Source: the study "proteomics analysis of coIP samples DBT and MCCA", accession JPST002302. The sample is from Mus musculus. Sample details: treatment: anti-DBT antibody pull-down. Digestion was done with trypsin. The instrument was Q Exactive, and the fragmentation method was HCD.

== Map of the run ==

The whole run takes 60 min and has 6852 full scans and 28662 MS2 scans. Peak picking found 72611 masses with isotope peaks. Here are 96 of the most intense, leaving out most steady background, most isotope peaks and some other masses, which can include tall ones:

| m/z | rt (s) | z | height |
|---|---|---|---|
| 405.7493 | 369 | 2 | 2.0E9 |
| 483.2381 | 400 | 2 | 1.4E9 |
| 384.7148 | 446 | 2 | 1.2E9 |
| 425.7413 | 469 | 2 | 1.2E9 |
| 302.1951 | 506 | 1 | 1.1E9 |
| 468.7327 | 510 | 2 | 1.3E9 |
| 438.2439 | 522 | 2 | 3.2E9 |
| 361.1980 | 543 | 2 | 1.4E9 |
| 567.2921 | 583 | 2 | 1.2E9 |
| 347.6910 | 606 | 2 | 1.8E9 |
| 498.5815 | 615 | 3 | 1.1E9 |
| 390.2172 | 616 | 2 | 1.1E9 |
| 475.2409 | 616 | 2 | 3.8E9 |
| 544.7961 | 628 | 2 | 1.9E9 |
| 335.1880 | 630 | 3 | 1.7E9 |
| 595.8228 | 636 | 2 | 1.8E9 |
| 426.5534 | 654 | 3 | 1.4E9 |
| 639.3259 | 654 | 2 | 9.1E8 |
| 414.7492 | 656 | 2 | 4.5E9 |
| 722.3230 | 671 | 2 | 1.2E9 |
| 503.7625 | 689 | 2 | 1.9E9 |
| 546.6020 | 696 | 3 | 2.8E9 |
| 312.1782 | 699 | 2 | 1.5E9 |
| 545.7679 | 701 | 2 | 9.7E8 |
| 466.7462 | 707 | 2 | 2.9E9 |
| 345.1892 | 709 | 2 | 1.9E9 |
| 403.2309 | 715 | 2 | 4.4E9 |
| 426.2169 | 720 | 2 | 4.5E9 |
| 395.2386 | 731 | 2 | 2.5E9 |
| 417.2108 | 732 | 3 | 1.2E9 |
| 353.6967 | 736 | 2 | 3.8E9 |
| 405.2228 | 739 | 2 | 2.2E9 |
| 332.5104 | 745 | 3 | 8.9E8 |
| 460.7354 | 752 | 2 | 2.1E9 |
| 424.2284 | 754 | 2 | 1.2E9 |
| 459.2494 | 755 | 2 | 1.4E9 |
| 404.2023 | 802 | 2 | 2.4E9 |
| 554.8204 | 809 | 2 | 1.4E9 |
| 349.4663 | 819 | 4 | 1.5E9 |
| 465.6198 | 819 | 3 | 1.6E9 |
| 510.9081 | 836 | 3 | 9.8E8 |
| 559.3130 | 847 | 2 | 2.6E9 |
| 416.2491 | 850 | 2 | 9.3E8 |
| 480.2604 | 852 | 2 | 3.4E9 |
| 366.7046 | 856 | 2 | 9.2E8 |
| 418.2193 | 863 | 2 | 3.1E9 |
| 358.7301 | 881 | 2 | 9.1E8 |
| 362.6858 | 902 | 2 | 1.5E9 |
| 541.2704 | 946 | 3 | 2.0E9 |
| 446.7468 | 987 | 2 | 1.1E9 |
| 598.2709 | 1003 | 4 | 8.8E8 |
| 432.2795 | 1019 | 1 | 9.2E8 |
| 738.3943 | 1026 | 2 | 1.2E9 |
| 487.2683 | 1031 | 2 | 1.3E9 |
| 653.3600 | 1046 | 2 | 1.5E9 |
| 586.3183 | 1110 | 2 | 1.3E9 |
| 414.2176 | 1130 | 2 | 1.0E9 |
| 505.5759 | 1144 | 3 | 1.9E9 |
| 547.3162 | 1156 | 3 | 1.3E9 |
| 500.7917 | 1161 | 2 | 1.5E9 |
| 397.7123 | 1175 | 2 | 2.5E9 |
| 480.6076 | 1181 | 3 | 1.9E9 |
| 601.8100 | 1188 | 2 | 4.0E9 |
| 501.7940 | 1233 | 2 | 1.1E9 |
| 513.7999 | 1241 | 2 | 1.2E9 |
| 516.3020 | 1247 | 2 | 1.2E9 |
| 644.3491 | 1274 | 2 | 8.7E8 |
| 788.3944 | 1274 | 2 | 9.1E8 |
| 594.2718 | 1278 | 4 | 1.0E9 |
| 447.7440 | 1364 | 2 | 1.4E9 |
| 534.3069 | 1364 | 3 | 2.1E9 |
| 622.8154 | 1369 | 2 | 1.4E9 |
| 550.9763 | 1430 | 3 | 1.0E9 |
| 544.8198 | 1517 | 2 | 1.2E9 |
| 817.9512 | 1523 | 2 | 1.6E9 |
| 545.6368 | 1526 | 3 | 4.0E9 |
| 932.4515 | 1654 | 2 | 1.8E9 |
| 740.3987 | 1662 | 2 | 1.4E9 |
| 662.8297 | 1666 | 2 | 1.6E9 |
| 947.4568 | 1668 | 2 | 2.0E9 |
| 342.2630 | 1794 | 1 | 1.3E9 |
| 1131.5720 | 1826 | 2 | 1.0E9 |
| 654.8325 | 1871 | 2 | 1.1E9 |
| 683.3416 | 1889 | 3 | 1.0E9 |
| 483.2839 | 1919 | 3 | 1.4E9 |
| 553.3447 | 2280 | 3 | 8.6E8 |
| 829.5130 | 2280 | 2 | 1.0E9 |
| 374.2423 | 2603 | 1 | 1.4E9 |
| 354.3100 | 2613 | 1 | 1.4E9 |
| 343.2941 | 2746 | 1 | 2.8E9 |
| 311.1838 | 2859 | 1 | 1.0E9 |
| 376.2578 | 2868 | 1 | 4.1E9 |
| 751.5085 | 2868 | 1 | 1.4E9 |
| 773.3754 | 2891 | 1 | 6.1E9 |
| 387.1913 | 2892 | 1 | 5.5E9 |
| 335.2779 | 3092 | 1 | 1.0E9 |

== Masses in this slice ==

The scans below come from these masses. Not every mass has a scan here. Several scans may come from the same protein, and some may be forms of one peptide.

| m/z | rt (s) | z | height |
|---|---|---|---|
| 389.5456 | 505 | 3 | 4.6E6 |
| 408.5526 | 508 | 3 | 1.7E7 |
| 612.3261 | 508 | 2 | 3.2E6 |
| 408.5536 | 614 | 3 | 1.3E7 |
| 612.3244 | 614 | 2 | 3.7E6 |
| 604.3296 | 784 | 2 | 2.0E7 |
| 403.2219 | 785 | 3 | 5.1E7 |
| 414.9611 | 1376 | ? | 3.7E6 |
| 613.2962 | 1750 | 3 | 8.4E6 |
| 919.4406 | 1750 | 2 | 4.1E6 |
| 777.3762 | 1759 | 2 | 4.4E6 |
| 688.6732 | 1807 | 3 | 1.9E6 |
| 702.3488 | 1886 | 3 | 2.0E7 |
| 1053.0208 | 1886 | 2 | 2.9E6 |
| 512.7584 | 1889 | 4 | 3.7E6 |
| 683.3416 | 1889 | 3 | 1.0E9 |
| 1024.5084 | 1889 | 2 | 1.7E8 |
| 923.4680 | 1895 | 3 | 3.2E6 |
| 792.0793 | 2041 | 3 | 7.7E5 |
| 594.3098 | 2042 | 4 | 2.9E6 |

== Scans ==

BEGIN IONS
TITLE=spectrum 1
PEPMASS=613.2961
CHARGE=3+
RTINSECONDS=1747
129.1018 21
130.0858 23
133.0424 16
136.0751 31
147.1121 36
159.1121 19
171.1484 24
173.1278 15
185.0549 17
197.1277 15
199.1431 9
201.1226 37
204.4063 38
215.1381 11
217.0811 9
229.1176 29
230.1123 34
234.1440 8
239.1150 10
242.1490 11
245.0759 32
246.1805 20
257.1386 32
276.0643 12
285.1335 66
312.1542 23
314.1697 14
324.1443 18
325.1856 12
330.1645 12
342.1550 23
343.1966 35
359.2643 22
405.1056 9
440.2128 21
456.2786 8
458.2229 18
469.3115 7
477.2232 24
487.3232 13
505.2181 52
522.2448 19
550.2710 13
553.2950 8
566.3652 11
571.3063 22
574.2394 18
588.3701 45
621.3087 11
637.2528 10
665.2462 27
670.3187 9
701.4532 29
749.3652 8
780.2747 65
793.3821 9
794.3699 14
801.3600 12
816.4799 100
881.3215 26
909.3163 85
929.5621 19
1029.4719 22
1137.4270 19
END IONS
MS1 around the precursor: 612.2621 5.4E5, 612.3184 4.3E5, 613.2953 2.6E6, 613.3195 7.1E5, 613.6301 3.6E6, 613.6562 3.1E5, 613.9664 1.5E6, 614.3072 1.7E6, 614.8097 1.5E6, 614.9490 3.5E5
Annotated peaks: 129.10 is y1-H2O+ | 130.09 is y1-NH3+ | 133.04 is imm. C(cam) | 136.08 is imm. Y | 147.11 is y1+ | 197.13 is int. LT-H2O | 201.12 is int. ID-CO | 215.14 is int. LT | 217.08 is int. DE-CO | 229.12 is int. ID | 230.11 is int. TQ | 242.15 is int. QL | 245.08 is int. DE | 246.18 is y2+ | 257.14 is a2+ | 276.06 is int. C[Carbamidomethyl]D | 285.13 is b2+ | 312.15 is int. DLT-H2O | 324.14 is b3-H2O+ | 325.19 is int. LTQ-H2O | 330.16 is int. DLT | 342.16 is b3+ | 343.20 is int. LTQ | 359.26 is y3+ | 405.11 is int. C[Carbamidomethyl]DE | 456.28 is y8-H2O++ | 458.22 is int. DLTQ | 469.31 is y4-H2O+ | 477.22 is a4+ | 487.32 is y4+ | 505.22 is b4+ | 588.37 is y5+ | 637.25 is a5+ | 665.25 is b5+ | 701.45 is y6+ | 780.27 is b6+ | 816.48 is y7+ | 881.32 is a7+ | 909.32 is b7+ | 929.56 is y8+ | 1137.43 is b9+
Suggested sequence: HFGYC[Carbamidomethyl]DEIDLTQLVK 0.99

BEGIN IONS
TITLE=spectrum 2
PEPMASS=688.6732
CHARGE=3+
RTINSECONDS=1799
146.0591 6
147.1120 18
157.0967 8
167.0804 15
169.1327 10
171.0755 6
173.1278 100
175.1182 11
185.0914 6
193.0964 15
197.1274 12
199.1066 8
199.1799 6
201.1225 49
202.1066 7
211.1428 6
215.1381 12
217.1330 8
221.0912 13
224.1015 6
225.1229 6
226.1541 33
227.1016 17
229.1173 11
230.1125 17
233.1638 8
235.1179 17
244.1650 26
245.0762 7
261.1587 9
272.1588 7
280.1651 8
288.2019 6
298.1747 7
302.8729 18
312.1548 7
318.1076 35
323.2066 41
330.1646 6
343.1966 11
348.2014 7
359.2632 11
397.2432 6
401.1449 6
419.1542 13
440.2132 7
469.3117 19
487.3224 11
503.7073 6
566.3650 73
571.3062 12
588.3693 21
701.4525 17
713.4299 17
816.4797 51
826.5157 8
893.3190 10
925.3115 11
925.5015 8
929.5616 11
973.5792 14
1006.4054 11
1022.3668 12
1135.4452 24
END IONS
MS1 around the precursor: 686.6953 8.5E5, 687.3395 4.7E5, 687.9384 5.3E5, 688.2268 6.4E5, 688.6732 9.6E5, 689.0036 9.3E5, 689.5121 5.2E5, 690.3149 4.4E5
Annotated peaks: 147.11 is y1+ | 244.17 is y4++ | 312.15 is int. DLT-H2O | 330.16 is int. DLT | 343.20 is int. LTQ | 359.26 is y3+ | 469.31 is y4-H2O+ | 487.32 is y4+ | 503.71 is b8++ | 588.37 is y5+ | 701.45 is y6+ | 816.48 is y7+ | 929.56 is y8+ | 1006.41 is b8+ | 1135.45 is b9+
Suggested sequence: IP[Oxidation]HFGYC[Carbamidomethyl]DEIDLTQLVK 0.25; or IPH[Oxidation]FGYC[Carbamidomethyl]DEIDLTQLVK 0.20
Positional isomers that this scan does not fully resolve.

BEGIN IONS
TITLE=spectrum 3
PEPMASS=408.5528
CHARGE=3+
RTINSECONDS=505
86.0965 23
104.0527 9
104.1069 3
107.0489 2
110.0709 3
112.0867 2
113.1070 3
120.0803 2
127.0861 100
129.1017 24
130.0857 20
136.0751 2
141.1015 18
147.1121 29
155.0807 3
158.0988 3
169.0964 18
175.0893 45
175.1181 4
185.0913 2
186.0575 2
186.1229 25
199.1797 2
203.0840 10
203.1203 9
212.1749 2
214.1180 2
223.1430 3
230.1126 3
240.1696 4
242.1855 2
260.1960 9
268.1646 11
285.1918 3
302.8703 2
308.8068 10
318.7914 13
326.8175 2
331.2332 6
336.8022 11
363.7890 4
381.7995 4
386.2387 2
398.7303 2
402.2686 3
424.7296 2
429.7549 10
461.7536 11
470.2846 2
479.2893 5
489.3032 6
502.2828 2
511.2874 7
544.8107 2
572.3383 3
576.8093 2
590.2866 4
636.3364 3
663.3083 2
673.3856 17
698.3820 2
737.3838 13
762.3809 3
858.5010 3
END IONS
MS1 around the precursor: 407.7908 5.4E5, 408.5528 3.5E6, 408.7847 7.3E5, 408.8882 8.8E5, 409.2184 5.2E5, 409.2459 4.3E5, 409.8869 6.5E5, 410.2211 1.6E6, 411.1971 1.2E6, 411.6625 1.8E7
Annotated peaks: 86.10 is imm. L/I | 104.05 is imm. M | 129.10 is y1-H2O+ | 130.09 is y1-NH3+ | 147.11 is y1+ | 175.09 is a2+ | 203.08 is b2+ | 230.11 is int. SAA | 242.19 is y2-H2O+ | 260.20 is y2+ | 331.23 is y3+ | 386.24 is int. VK[Carbamidomethyl]T | 402.27 is y4+ | 429.75 is y8-CH4SO++ | 461.75 is y8++ | 479.29 is y9-CH4SO++ | 489.30 is y5+ | 502.28 is y9-H2O++ | 511.29 is y9++ | 544.81 is y10-CH4SO++ | 572.34 is y6-CH4SO+ | 576.81 is y10++ | 636.34 is y6+ | 673.39 is y7-CH4SO+ | 737.38 is y7+ | 858.50 is y8-CH4SO+
Suggested sequence: AMVK[Carbamidomethyl]TM[Oxidation]SAALK 0.90

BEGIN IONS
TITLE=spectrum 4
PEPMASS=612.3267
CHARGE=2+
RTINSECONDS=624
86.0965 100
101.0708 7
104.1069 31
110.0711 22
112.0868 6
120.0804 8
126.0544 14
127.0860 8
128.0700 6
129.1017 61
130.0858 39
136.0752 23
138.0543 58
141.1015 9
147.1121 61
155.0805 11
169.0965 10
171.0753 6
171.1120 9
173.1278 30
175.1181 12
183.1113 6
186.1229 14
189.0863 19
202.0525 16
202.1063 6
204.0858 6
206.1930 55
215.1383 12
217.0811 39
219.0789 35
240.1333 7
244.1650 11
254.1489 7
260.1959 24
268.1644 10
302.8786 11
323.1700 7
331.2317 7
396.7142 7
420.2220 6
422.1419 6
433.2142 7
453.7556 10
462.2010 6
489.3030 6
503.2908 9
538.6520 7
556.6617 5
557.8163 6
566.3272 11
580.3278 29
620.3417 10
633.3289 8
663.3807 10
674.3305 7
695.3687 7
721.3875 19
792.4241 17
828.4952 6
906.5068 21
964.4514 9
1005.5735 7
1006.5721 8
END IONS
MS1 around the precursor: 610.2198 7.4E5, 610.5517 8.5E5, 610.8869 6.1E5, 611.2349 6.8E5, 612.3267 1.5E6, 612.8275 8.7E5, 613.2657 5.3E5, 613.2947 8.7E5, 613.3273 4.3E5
The same neutral mass as scan 3, at another charge, but 2 min later. A modification may sit on another residue here, which would move the fragments between the two sites. Recurring here: that scan's y1+, y2+, y3+ and y5+.
Annotated peaks: 86.10 is imm. L/I | 129.10 is y1-H2O+ | 130.09 is y1-NH3+ | 147.11 is y1+ | 155.08 is b2-CH4SO+ | 219.08 is b2+ | 254.15 is b3-CH4SO+ | 260.20 is y2+ | 331.23 is y3+ | 453.76 is y8++ | 489.30 is y5+ | 503.29 is y9++ | 580.33 is precursor-CH4SO++ | 620.34 is y6+ | 721.39 is y7+ | 906.51 is y8+ | 964.45 is b9+ | 1005.57 is y9+ | 1006.57 is y9+ 13C
Suggested sequence: AM[Oxidation]VK[Carbamidomethyl]TMSAALK 0.90

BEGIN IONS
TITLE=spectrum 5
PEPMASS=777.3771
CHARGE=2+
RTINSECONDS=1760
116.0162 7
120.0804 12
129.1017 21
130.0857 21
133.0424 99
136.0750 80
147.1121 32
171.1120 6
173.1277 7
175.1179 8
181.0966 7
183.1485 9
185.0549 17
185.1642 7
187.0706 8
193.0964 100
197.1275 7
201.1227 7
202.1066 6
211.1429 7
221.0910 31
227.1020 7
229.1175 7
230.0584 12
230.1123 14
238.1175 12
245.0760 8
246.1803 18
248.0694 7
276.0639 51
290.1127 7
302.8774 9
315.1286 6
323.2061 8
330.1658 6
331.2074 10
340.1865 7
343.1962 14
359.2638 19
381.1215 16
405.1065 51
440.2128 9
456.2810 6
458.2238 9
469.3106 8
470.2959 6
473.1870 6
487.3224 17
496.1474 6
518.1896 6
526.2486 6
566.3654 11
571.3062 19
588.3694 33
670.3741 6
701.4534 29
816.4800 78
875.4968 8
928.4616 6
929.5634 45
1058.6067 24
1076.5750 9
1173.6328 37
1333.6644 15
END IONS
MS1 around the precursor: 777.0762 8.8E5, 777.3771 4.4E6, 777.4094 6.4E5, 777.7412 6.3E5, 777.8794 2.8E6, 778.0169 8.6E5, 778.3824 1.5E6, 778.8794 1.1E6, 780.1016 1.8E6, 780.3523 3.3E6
Relative to scan 1, the neutral mass is about 284.13 Da lighter. The peaks in common include that scan's y1+, y2+, y3+, y4+, y5+, y6+, y7+ and y8+. Moved by the same mass: that scan's b4+ to 221.09 (b2+ here), b5+ to 381.12 (b3+ here), b6+ to 496.15 (b4+ here).
Annotated peaks: 129.10 is y1-H2O+ | 130.09 is y1-NH3+ | 133.04 is imm. C(cam) | 136.08 is imm. Y | 147.11 is y1+ | 193.10 is a2+ | 201.12 is int. ID-CO | 221.09 is b2+ | 229.12 is int. ID | 230.11 is int. TQ | 245.08 is int. DE | 246.18 is y2+ | 248.07 is int. C[Carbamidomethyl]D-CO | 276.06 is int. C[Carbamidomethyl]D | 330.17 is int. DLT | 343.20 is int. LTQ | 359.26 is y3+ | 381.12 is b3+ | 405.11 is int. C[Carbamidomethyl]DE | 456.28 is y8-H2O++ | 458.22 is int. DLTQ | 469.31 is y4-H2O+ | 470.30 is y4-NH3+ | 473.19 is int. DEID | 487.32 is y4+ | 496.15 is b4+ | 518.19 is int. C[Carbamidomethyl]DEI | 588.37 is y5+ | 701.45 is y6+ | 816.48 is y7+ | 929.56 is y8+ | 1058.61 is y9+ | 1173.63 is y10+ | 1333.66 is y11+
Suggested sequence: GYC[Carbamidomethyl]DEIDLTQLVK 0.99

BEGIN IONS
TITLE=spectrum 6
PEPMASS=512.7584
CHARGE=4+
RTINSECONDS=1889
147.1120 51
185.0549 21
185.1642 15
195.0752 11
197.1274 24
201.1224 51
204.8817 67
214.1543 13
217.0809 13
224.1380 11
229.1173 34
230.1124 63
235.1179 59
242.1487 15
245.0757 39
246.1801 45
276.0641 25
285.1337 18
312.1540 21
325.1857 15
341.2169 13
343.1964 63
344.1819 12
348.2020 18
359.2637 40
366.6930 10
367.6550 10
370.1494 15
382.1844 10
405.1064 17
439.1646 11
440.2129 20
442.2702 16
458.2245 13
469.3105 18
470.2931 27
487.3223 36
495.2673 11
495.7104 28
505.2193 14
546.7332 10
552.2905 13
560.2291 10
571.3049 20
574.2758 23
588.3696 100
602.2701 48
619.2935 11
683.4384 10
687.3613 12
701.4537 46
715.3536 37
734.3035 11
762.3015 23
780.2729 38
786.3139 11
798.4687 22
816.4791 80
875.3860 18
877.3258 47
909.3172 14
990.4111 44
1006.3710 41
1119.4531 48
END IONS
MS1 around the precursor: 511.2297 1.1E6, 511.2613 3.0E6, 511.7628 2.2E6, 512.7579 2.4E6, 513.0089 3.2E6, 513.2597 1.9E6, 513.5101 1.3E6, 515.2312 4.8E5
Relative to scan 1, the neutral mass is about 210.14 Da heavier. Shared peaks include scan 1's y1+, y2+, y3+, y4+, y5+, y6+ and y7+. Shifted by that mass: scan 1's b2+ to 495.27 (b4+ here), b3+ to 552.29 (b5+ here), b4+ to 715.35 (b6+ here), b5+ to 875.39 (b7+ here), b6+ to 990.41 (b8+ here).
Annotated peaks: 147.11 is y1+ | 246.18 is y2+ | 325.19 is int. LTQ-H2O | 341.22 is int. QLV | 343.20 is int. LTQ | 348.20 is b3+ | 359.26 is y3+ | 382.18 is int. PHF | 405.11 is int. C[Carbamidomethyl]DE | 458.22 is int. DLTQ | 469.31 is y4-H2O+ | 470.29 is y4-NH3+ | 487.32 is y4+ | 495.27 is b4+ | 495.71 is b8++ | 505.22 is int. HFGY | 552.29 is b5+ | 560.23 is b9++ | 588.37 is y5+ | 602.27 is int. PHFGY | 683.44 is y6-H2O+ | 687.36 is a6+ | 701.45 is y6+ | 715.35 is b6+ | 762.30 is int. PHFGYC[Carbamidomethyl] | 798.47 is y7-H2O+ | 816.48 is y7+ | 875.39 is b7+ | 990.41 is b8+ | 1119.45 is b9+
Suggested sequence: IPHFGYC[Carbamidomethyl]DEIDLTQLVK 0.99

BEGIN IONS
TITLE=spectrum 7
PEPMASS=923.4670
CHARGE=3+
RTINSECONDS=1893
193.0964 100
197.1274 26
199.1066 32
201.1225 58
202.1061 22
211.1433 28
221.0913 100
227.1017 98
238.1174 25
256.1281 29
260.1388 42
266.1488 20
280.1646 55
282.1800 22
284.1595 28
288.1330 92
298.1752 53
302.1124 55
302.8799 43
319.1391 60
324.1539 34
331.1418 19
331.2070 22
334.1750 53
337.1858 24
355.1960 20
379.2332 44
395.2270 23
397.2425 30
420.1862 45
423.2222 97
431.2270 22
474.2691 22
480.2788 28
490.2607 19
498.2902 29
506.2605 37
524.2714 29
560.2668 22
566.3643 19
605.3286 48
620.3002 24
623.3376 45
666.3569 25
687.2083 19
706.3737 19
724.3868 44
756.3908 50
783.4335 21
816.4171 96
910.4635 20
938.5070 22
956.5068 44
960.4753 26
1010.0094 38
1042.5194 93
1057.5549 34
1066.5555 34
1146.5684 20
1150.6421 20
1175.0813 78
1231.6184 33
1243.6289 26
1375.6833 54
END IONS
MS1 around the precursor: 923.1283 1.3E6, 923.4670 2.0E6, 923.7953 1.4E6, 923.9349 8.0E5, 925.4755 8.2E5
Annotated peaks: 480.28 is y8++ | 490.26 is y4+ | 706.37 is y12++ | 1231.62 is b22-NH3++
Suggested sequence: YSYGHLPTHSITAHPM[Oxidation]VTIRISDR 0.20; or TM[Oxidation]SAALKIPHFGYC[Carbamidomethyl]DEIDLTQLVK picked at isotope +2 0.15; or TMSAALKIP[Oxidation]HFGYC[Carbamidomethyl]DEIDLTQLVK picked at isotope +2 0.10

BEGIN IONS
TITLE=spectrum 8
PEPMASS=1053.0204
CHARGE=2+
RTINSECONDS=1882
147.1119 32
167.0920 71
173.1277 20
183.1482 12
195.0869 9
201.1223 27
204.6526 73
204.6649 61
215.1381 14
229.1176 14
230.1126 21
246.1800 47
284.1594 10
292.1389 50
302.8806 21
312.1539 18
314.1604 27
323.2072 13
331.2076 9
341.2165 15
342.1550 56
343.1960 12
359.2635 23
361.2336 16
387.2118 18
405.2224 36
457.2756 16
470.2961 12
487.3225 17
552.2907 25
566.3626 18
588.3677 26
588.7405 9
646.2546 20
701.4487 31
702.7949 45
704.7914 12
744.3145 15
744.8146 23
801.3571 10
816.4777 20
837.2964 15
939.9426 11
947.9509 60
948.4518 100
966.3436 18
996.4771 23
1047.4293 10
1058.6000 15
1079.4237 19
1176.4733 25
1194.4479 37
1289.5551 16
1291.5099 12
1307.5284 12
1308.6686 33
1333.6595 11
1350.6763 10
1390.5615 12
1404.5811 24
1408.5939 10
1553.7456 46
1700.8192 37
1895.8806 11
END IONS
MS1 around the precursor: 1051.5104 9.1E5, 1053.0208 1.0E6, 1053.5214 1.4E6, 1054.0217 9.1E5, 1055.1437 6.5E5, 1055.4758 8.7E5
Relative to scan 6, the neutral mass is about 57.02 Da heavier. Shared peaks include scan 6's y1+, y2+, y3+, y4+, y5+, y6+ and y7+. Shifted by that mass, divided by the ion's charge: scan 6's b3+ to 405.22, b4+ to 552.29, b8+ to 1047.43, b9+ to 1176.47, b9++ to 588.74.
Annotated peaks: 147.11 is y1+ | 183.15 is a2+ | 246.18 is y2+ | 341.22 is int. QLV | 343.20 is int. LTQ | 359.26 is y3+ | 387.21 is b3-H2O+ | 405.22 is b3+ | 470.30 is y4-NH3+ | 487.32 is y4+ | 552.29 is b4+ | 588.37 is y5+ | 588.74 is b9++ | 701.45 is y6+ | 702.79 is b11++ | 816.48 is y7+ | 947.95 is y15++ | 948.45 is y15++ 13C | 996.48 is y16++ | 1047.43 is b8+ | 1058.60 is y9+ | 1176.47 is b9+ | 1289.56 is b10+ | 1333.66 is y11+ | 1404.58 is b11+ | 1553.75 is y13+ | 1700.82 is y14+
Suggested sequence: IPH[Carbamidomethyl]FGYC[Carbamidomethyl]DEIDLTQLVK 0.90

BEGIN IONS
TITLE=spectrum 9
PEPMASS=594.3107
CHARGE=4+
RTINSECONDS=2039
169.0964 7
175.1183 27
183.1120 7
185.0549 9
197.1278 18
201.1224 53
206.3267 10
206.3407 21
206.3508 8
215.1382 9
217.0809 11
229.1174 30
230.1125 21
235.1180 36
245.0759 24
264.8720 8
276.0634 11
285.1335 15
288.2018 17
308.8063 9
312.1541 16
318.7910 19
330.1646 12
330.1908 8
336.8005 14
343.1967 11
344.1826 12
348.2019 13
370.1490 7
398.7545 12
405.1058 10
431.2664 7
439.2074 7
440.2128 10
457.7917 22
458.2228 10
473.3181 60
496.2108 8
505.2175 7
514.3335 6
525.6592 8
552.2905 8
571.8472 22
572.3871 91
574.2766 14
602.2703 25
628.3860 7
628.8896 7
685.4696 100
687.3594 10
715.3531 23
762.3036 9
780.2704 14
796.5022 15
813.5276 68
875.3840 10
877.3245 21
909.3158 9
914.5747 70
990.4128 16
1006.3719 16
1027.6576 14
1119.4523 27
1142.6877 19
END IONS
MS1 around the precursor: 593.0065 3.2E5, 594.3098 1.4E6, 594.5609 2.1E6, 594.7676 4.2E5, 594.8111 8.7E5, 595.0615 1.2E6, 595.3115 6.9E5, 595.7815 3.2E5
Relative to scan 6, the neutral mass is about 326.21 Da heavier. Shared peaks include scan 6's b3+, b5+, b6+, b7+, b8+ and b9+. Shifted by that mass: scan 6's y1+ to 473.32 (y3+ here), y2+ to 572.39 (y4+ here), y3+ to 685.47 (y5+ here), y4+ to 813.53 (y6+ here), y5+ to 914.57 (y7+ here).
Annotated peaks: 175.12 is y1+ | 197.13 is int. LT-H2O | 201.12 is int. ID-CO | 215.14 is int. LT | 217.08 is int. DE-CO | 229.12 is int. ID | 230.11 is int. TQ | 235.12 is int. PH | 245.08 is int. DE | 276.06 is int. C[Carbamidomethyl]D | 285.13 is int. HF | 288.20 is y2+ | 312.15 is int. DLT-H2O | 330.16 is int. DLT | 330.19 is b3-H2O+ | 343.20 is int. LTQ | 348.20 is b3+ | 398.75 is y6-NH3++ | 405.11 is int. C[Carbamidomethyl]DE | 439.21 is int. PHFG | 457.79 is y7++ | 458.22 is int. DLTQ | 473.32 is y3+ | 505.22 is int. HFGY | 514.33 is y8++ | 552.29 is b5+ | 571.85 is y9++ | 572.39 is y4+ | 602.27 is int. PHFGY | 628.39 is y10++ | 628.89 is y10++ 13C | 685.47 is y5+ | 687.36 is a6+ | 715.35 is b6+ | 762.30 is int. PHFGYC[Carbamidomethyl] | 796.50 is y6-NH3+ | 813.53 is y6+ | 875.38 is b7+ | 914.57 is y7+ | 990.41 is b8+ | 1027.66 is y8+ | 1119.45 is b9+ | 1142.69 is y9+
Suggested sequence: IPHFGYC[Carbamidomethyl]DEIDLTQLVK[Carbamidomethyl]LR 0.90

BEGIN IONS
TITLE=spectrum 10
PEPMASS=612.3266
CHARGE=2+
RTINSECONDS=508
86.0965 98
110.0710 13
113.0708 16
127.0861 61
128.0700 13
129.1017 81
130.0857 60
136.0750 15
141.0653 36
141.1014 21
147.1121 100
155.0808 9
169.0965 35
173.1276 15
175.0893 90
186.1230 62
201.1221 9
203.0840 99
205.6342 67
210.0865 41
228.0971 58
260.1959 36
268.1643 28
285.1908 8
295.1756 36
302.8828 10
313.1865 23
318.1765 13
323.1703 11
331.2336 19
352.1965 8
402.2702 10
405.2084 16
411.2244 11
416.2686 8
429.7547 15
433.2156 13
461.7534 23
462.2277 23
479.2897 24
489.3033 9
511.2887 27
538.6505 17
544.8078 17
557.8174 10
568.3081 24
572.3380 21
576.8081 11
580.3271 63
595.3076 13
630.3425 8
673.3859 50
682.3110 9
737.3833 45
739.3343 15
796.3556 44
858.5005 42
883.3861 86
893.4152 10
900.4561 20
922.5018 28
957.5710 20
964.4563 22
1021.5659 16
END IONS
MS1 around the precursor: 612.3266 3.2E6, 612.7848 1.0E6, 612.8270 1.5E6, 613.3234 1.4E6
The same precursor as scan 4, but 2 min earlier. A modification may sit on another residue here, which would move the fragments between the two sites. The peaks in common include that scan's b9+, y1+, y2+, y3+ and y5+.
Annotated peaks: 86.10 is imm. L/I | 129.10 is y1-H2O+ | 130.09 is y1-NH3+ | 147.11 is y1+ | 175.09 is a2+ | 203.08 is b2+ | 260.20 is y2+ | 331.23 is y3+ | 402.27 is y4+ | 429.75 is y8-CH4SO++ | 461.75 is y8++ | 479.29 is y9-CH4SO++ | 489.30 is y5+ | 511.29 is y9++ | 544.81 is y10-CH4SO++ | 572.34 is y6-CH4SO+ | 576.81 is y10++ | 580.33 is precursor-CH4SO++ | 673.39 is y7-CH4SO+ | 737.38 is y7+ | 858.50 is y8-CH4SO+ | 893.42 is b8+ | 900.46 is b9-CH4SO+ | 922.50 is y8+ | 957.57 is y9-CH4SO+ | 964.46 is b9+ | 1021.57 is y9+
Suggested sequence: AMVK[Carbamidomethyl]TM[Oxidation]SAALK 0.90

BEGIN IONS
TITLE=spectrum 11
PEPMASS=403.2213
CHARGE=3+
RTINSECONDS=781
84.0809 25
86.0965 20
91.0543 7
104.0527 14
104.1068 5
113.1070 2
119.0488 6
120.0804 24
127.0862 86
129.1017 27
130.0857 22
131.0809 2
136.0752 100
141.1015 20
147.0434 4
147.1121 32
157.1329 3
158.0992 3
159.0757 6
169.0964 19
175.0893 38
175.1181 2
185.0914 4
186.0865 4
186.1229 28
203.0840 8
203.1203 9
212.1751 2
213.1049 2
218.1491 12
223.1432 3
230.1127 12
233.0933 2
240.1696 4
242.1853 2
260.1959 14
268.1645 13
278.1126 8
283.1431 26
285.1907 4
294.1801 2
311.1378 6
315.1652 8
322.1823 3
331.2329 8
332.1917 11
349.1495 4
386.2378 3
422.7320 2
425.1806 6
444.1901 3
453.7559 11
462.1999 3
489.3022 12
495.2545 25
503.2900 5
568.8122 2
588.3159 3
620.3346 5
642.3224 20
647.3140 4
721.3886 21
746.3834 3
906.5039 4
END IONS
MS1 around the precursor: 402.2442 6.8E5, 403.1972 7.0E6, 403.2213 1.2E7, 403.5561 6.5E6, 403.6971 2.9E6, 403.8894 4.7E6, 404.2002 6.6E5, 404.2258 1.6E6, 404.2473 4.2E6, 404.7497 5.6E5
Compared with scan 3, this peptide measures about 15.99 Da lighter. Recurring here: scan 3's b2+, y1+, y2+, y3+ and y5+. Moved by the same mass, divided by the ion's charge: that scan's y7+ to 721.39, y8++ to 453.76, y9++ to 503.29, y10++ to 568.81.
Annotated peaks: 84.08 is imm. K-NH3 | 86.10 is imm. L/I | 104.05 is imm. M | 129.10 is y1-H2O+ | 130.09 is y1-NH3+ | 147.11 is y1+ | 175.09 is a2+ | 203.08 is b2+ | 230.11 is int. SAA | 242.19 is y2-H2O+ | 260.20 is y2+ | 331.23 is y3+ | 386.24 is int. VK[Carbamidomethyl]T | 453.76 is y8++ | 489.30 is y5+ | 503.29 is y9++ | 568.81 is y10++ | 588.32 is b5+ | 721.39 is y7+ | 906.50 is y8+
Suggested sequence: AMVK[Carbamidomethyl]TMSAALK 0.90

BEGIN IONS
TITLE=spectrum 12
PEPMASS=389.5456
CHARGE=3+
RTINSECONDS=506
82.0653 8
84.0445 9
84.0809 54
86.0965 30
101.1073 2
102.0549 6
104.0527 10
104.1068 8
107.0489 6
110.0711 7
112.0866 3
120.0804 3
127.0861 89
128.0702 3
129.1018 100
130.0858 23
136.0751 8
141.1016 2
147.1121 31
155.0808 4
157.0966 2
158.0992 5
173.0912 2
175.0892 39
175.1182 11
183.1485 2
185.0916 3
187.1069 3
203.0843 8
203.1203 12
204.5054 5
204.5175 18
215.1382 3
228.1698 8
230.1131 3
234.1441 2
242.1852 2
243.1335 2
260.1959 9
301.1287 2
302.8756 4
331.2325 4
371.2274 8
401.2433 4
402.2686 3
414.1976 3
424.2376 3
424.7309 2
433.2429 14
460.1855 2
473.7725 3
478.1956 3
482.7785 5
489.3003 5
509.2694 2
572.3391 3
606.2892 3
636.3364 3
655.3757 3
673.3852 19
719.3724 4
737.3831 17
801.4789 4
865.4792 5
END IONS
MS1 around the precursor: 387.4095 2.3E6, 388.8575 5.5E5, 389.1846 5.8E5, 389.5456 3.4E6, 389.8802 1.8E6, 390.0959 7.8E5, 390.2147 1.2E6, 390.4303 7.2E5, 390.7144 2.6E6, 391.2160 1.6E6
Relative to scan 3, this peptide measures about 57.02 Da lighter. Recurring here: scan 3's b2+, y1+, y2+, y3+, y4+, y5+, y6+ and y7+. Shifted by that mass, divided by the ion's charge: that scan's y8++ to 433.24, y9++ to 482.78.
Annotated peaks: 84.08 is imm. K-NH3 | 86.10 is imm. L/I | 101.11 is imm. K | 104.05 is imm. M | 129.10 is y1-H2O+ | 130.09 is y1-NH3+ | 147.11 is y1+ | 175.09 is a2+ | 203.08 is b2+ | 230.11 is int. SAA | 242.19 is y2-H2O+ | 260.20 is y2+ | 331.23 is y3+ | 401.24 is y8-CH4SO++ | 402.27 is y4+ | 424.24 is y8-H2O++ | 424.73 is y8-NH3++ | 433.24 is y8++ | 473.77 is y9-H2O++ | 482.78 is y9++ | 489.30 is y5+ | 572.34 is y6-CH4SO+ | 636.34 is y6+ | 673.39 is y7-CH4SO+ | 719.37 is y7-H2O+ | 737.38 is y7+ | 801.48 is y8-CH4SO+ | 865.48 is y8+
Suggested sequence: AMVKTM[Oxidation]SAALK 0.99

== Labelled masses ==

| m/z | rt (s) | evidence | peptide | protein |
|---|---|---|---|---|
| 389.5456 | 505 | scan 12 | AMVKTM[Oxidation]SAALK | Dbt |
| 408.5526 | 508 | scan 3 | AMVK[Carbamidomethyl]TM[Oxidation]SAALK | Dbt |
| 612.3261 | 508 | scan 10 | AMVK[Carbamidomethyl]TM[Oxidation]SAALK | Dbt |
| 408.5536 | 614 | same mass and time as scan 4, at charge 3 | AM[Oxidation]VK[Carbamidomethyl]TMSAALK | Dbt |
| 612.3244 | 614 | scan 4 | AM[Oxidation]VK[Carbamidomethyl]TMSAALK | Dbt |
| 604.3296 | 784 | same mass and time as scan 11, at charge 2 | AMVK[Carbamidomethyl]TMSAALK | Dbt |
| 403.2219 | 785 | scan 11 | AMVK[Carbamidomethyl]TMSAALK | Dbt |
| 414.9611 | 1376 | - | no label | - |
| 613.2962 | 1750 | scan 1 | HFGYC[Carbamidomethyl]DEIDLTQLVK | Dbt |
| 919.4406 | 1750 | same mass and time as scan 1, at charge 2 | HFGYC[Carbamidomethyl]DEIDLTQLVK | Dbt |
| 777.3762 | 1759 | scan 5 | GYC[Carbamidomethyl]DEIDLTQLVK | Dbt |
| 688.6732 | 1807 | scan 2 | IP[Oxidation]HFGYC[Carbamidomethyl]DEIDLTQLVK (only a guess) | Dbt, if the peptide is right |
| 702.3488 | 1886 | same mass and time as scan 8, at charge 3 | IPH[Carbamidomethyl]FGYC[Carbamidomethyl]DEIDLTQLVK | Dbt |
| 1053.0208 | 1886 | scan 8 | IPH[Carbamidomethyl]FGYC[Carbamidomethyl]DEIDLTQLVK | Dbt |
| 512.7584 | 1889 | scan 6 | IPHFGYC[Carbamidomethyl]DEIDLTQLVK | Dbt |
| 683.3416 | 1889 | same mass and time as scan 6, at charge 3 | IPHFGYC[Carbamidomethyl]DEIDLTQLVK | Dbt |
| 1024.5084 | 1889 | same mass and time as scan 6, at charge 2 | IPHFGYC[Carbamidomethyl]DEIDLTQLVK | Dbt |
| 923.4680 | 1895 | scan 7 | YSYGHLPTHSITAHPM[Oxidation]VTIRISDR (only a guess) | - |
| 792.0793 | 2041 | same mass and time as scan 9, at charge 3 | IPHFGYC[Carbamidomethyl]DEIDLTQLVK[Carbamidomethyl]LR | Dbt |
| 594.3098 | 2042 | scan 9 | IPHFGYC[Carbamidomethyl]DEIDLTQLVK[Carbamidomethyl]LR | Dbt |

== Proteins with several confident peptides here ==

- Scans 1, 3, 4, 5, 6, 8, 9, 10, 11 and 12: 5 peptides of Lipoamide acyltransferase component of branched-chain alpha-keto acid dehydrogenase complex, mitochondrial (Dbt, P53395). These scans cover residues 262-291 of its 482 residues. Scan 2 may belong here too.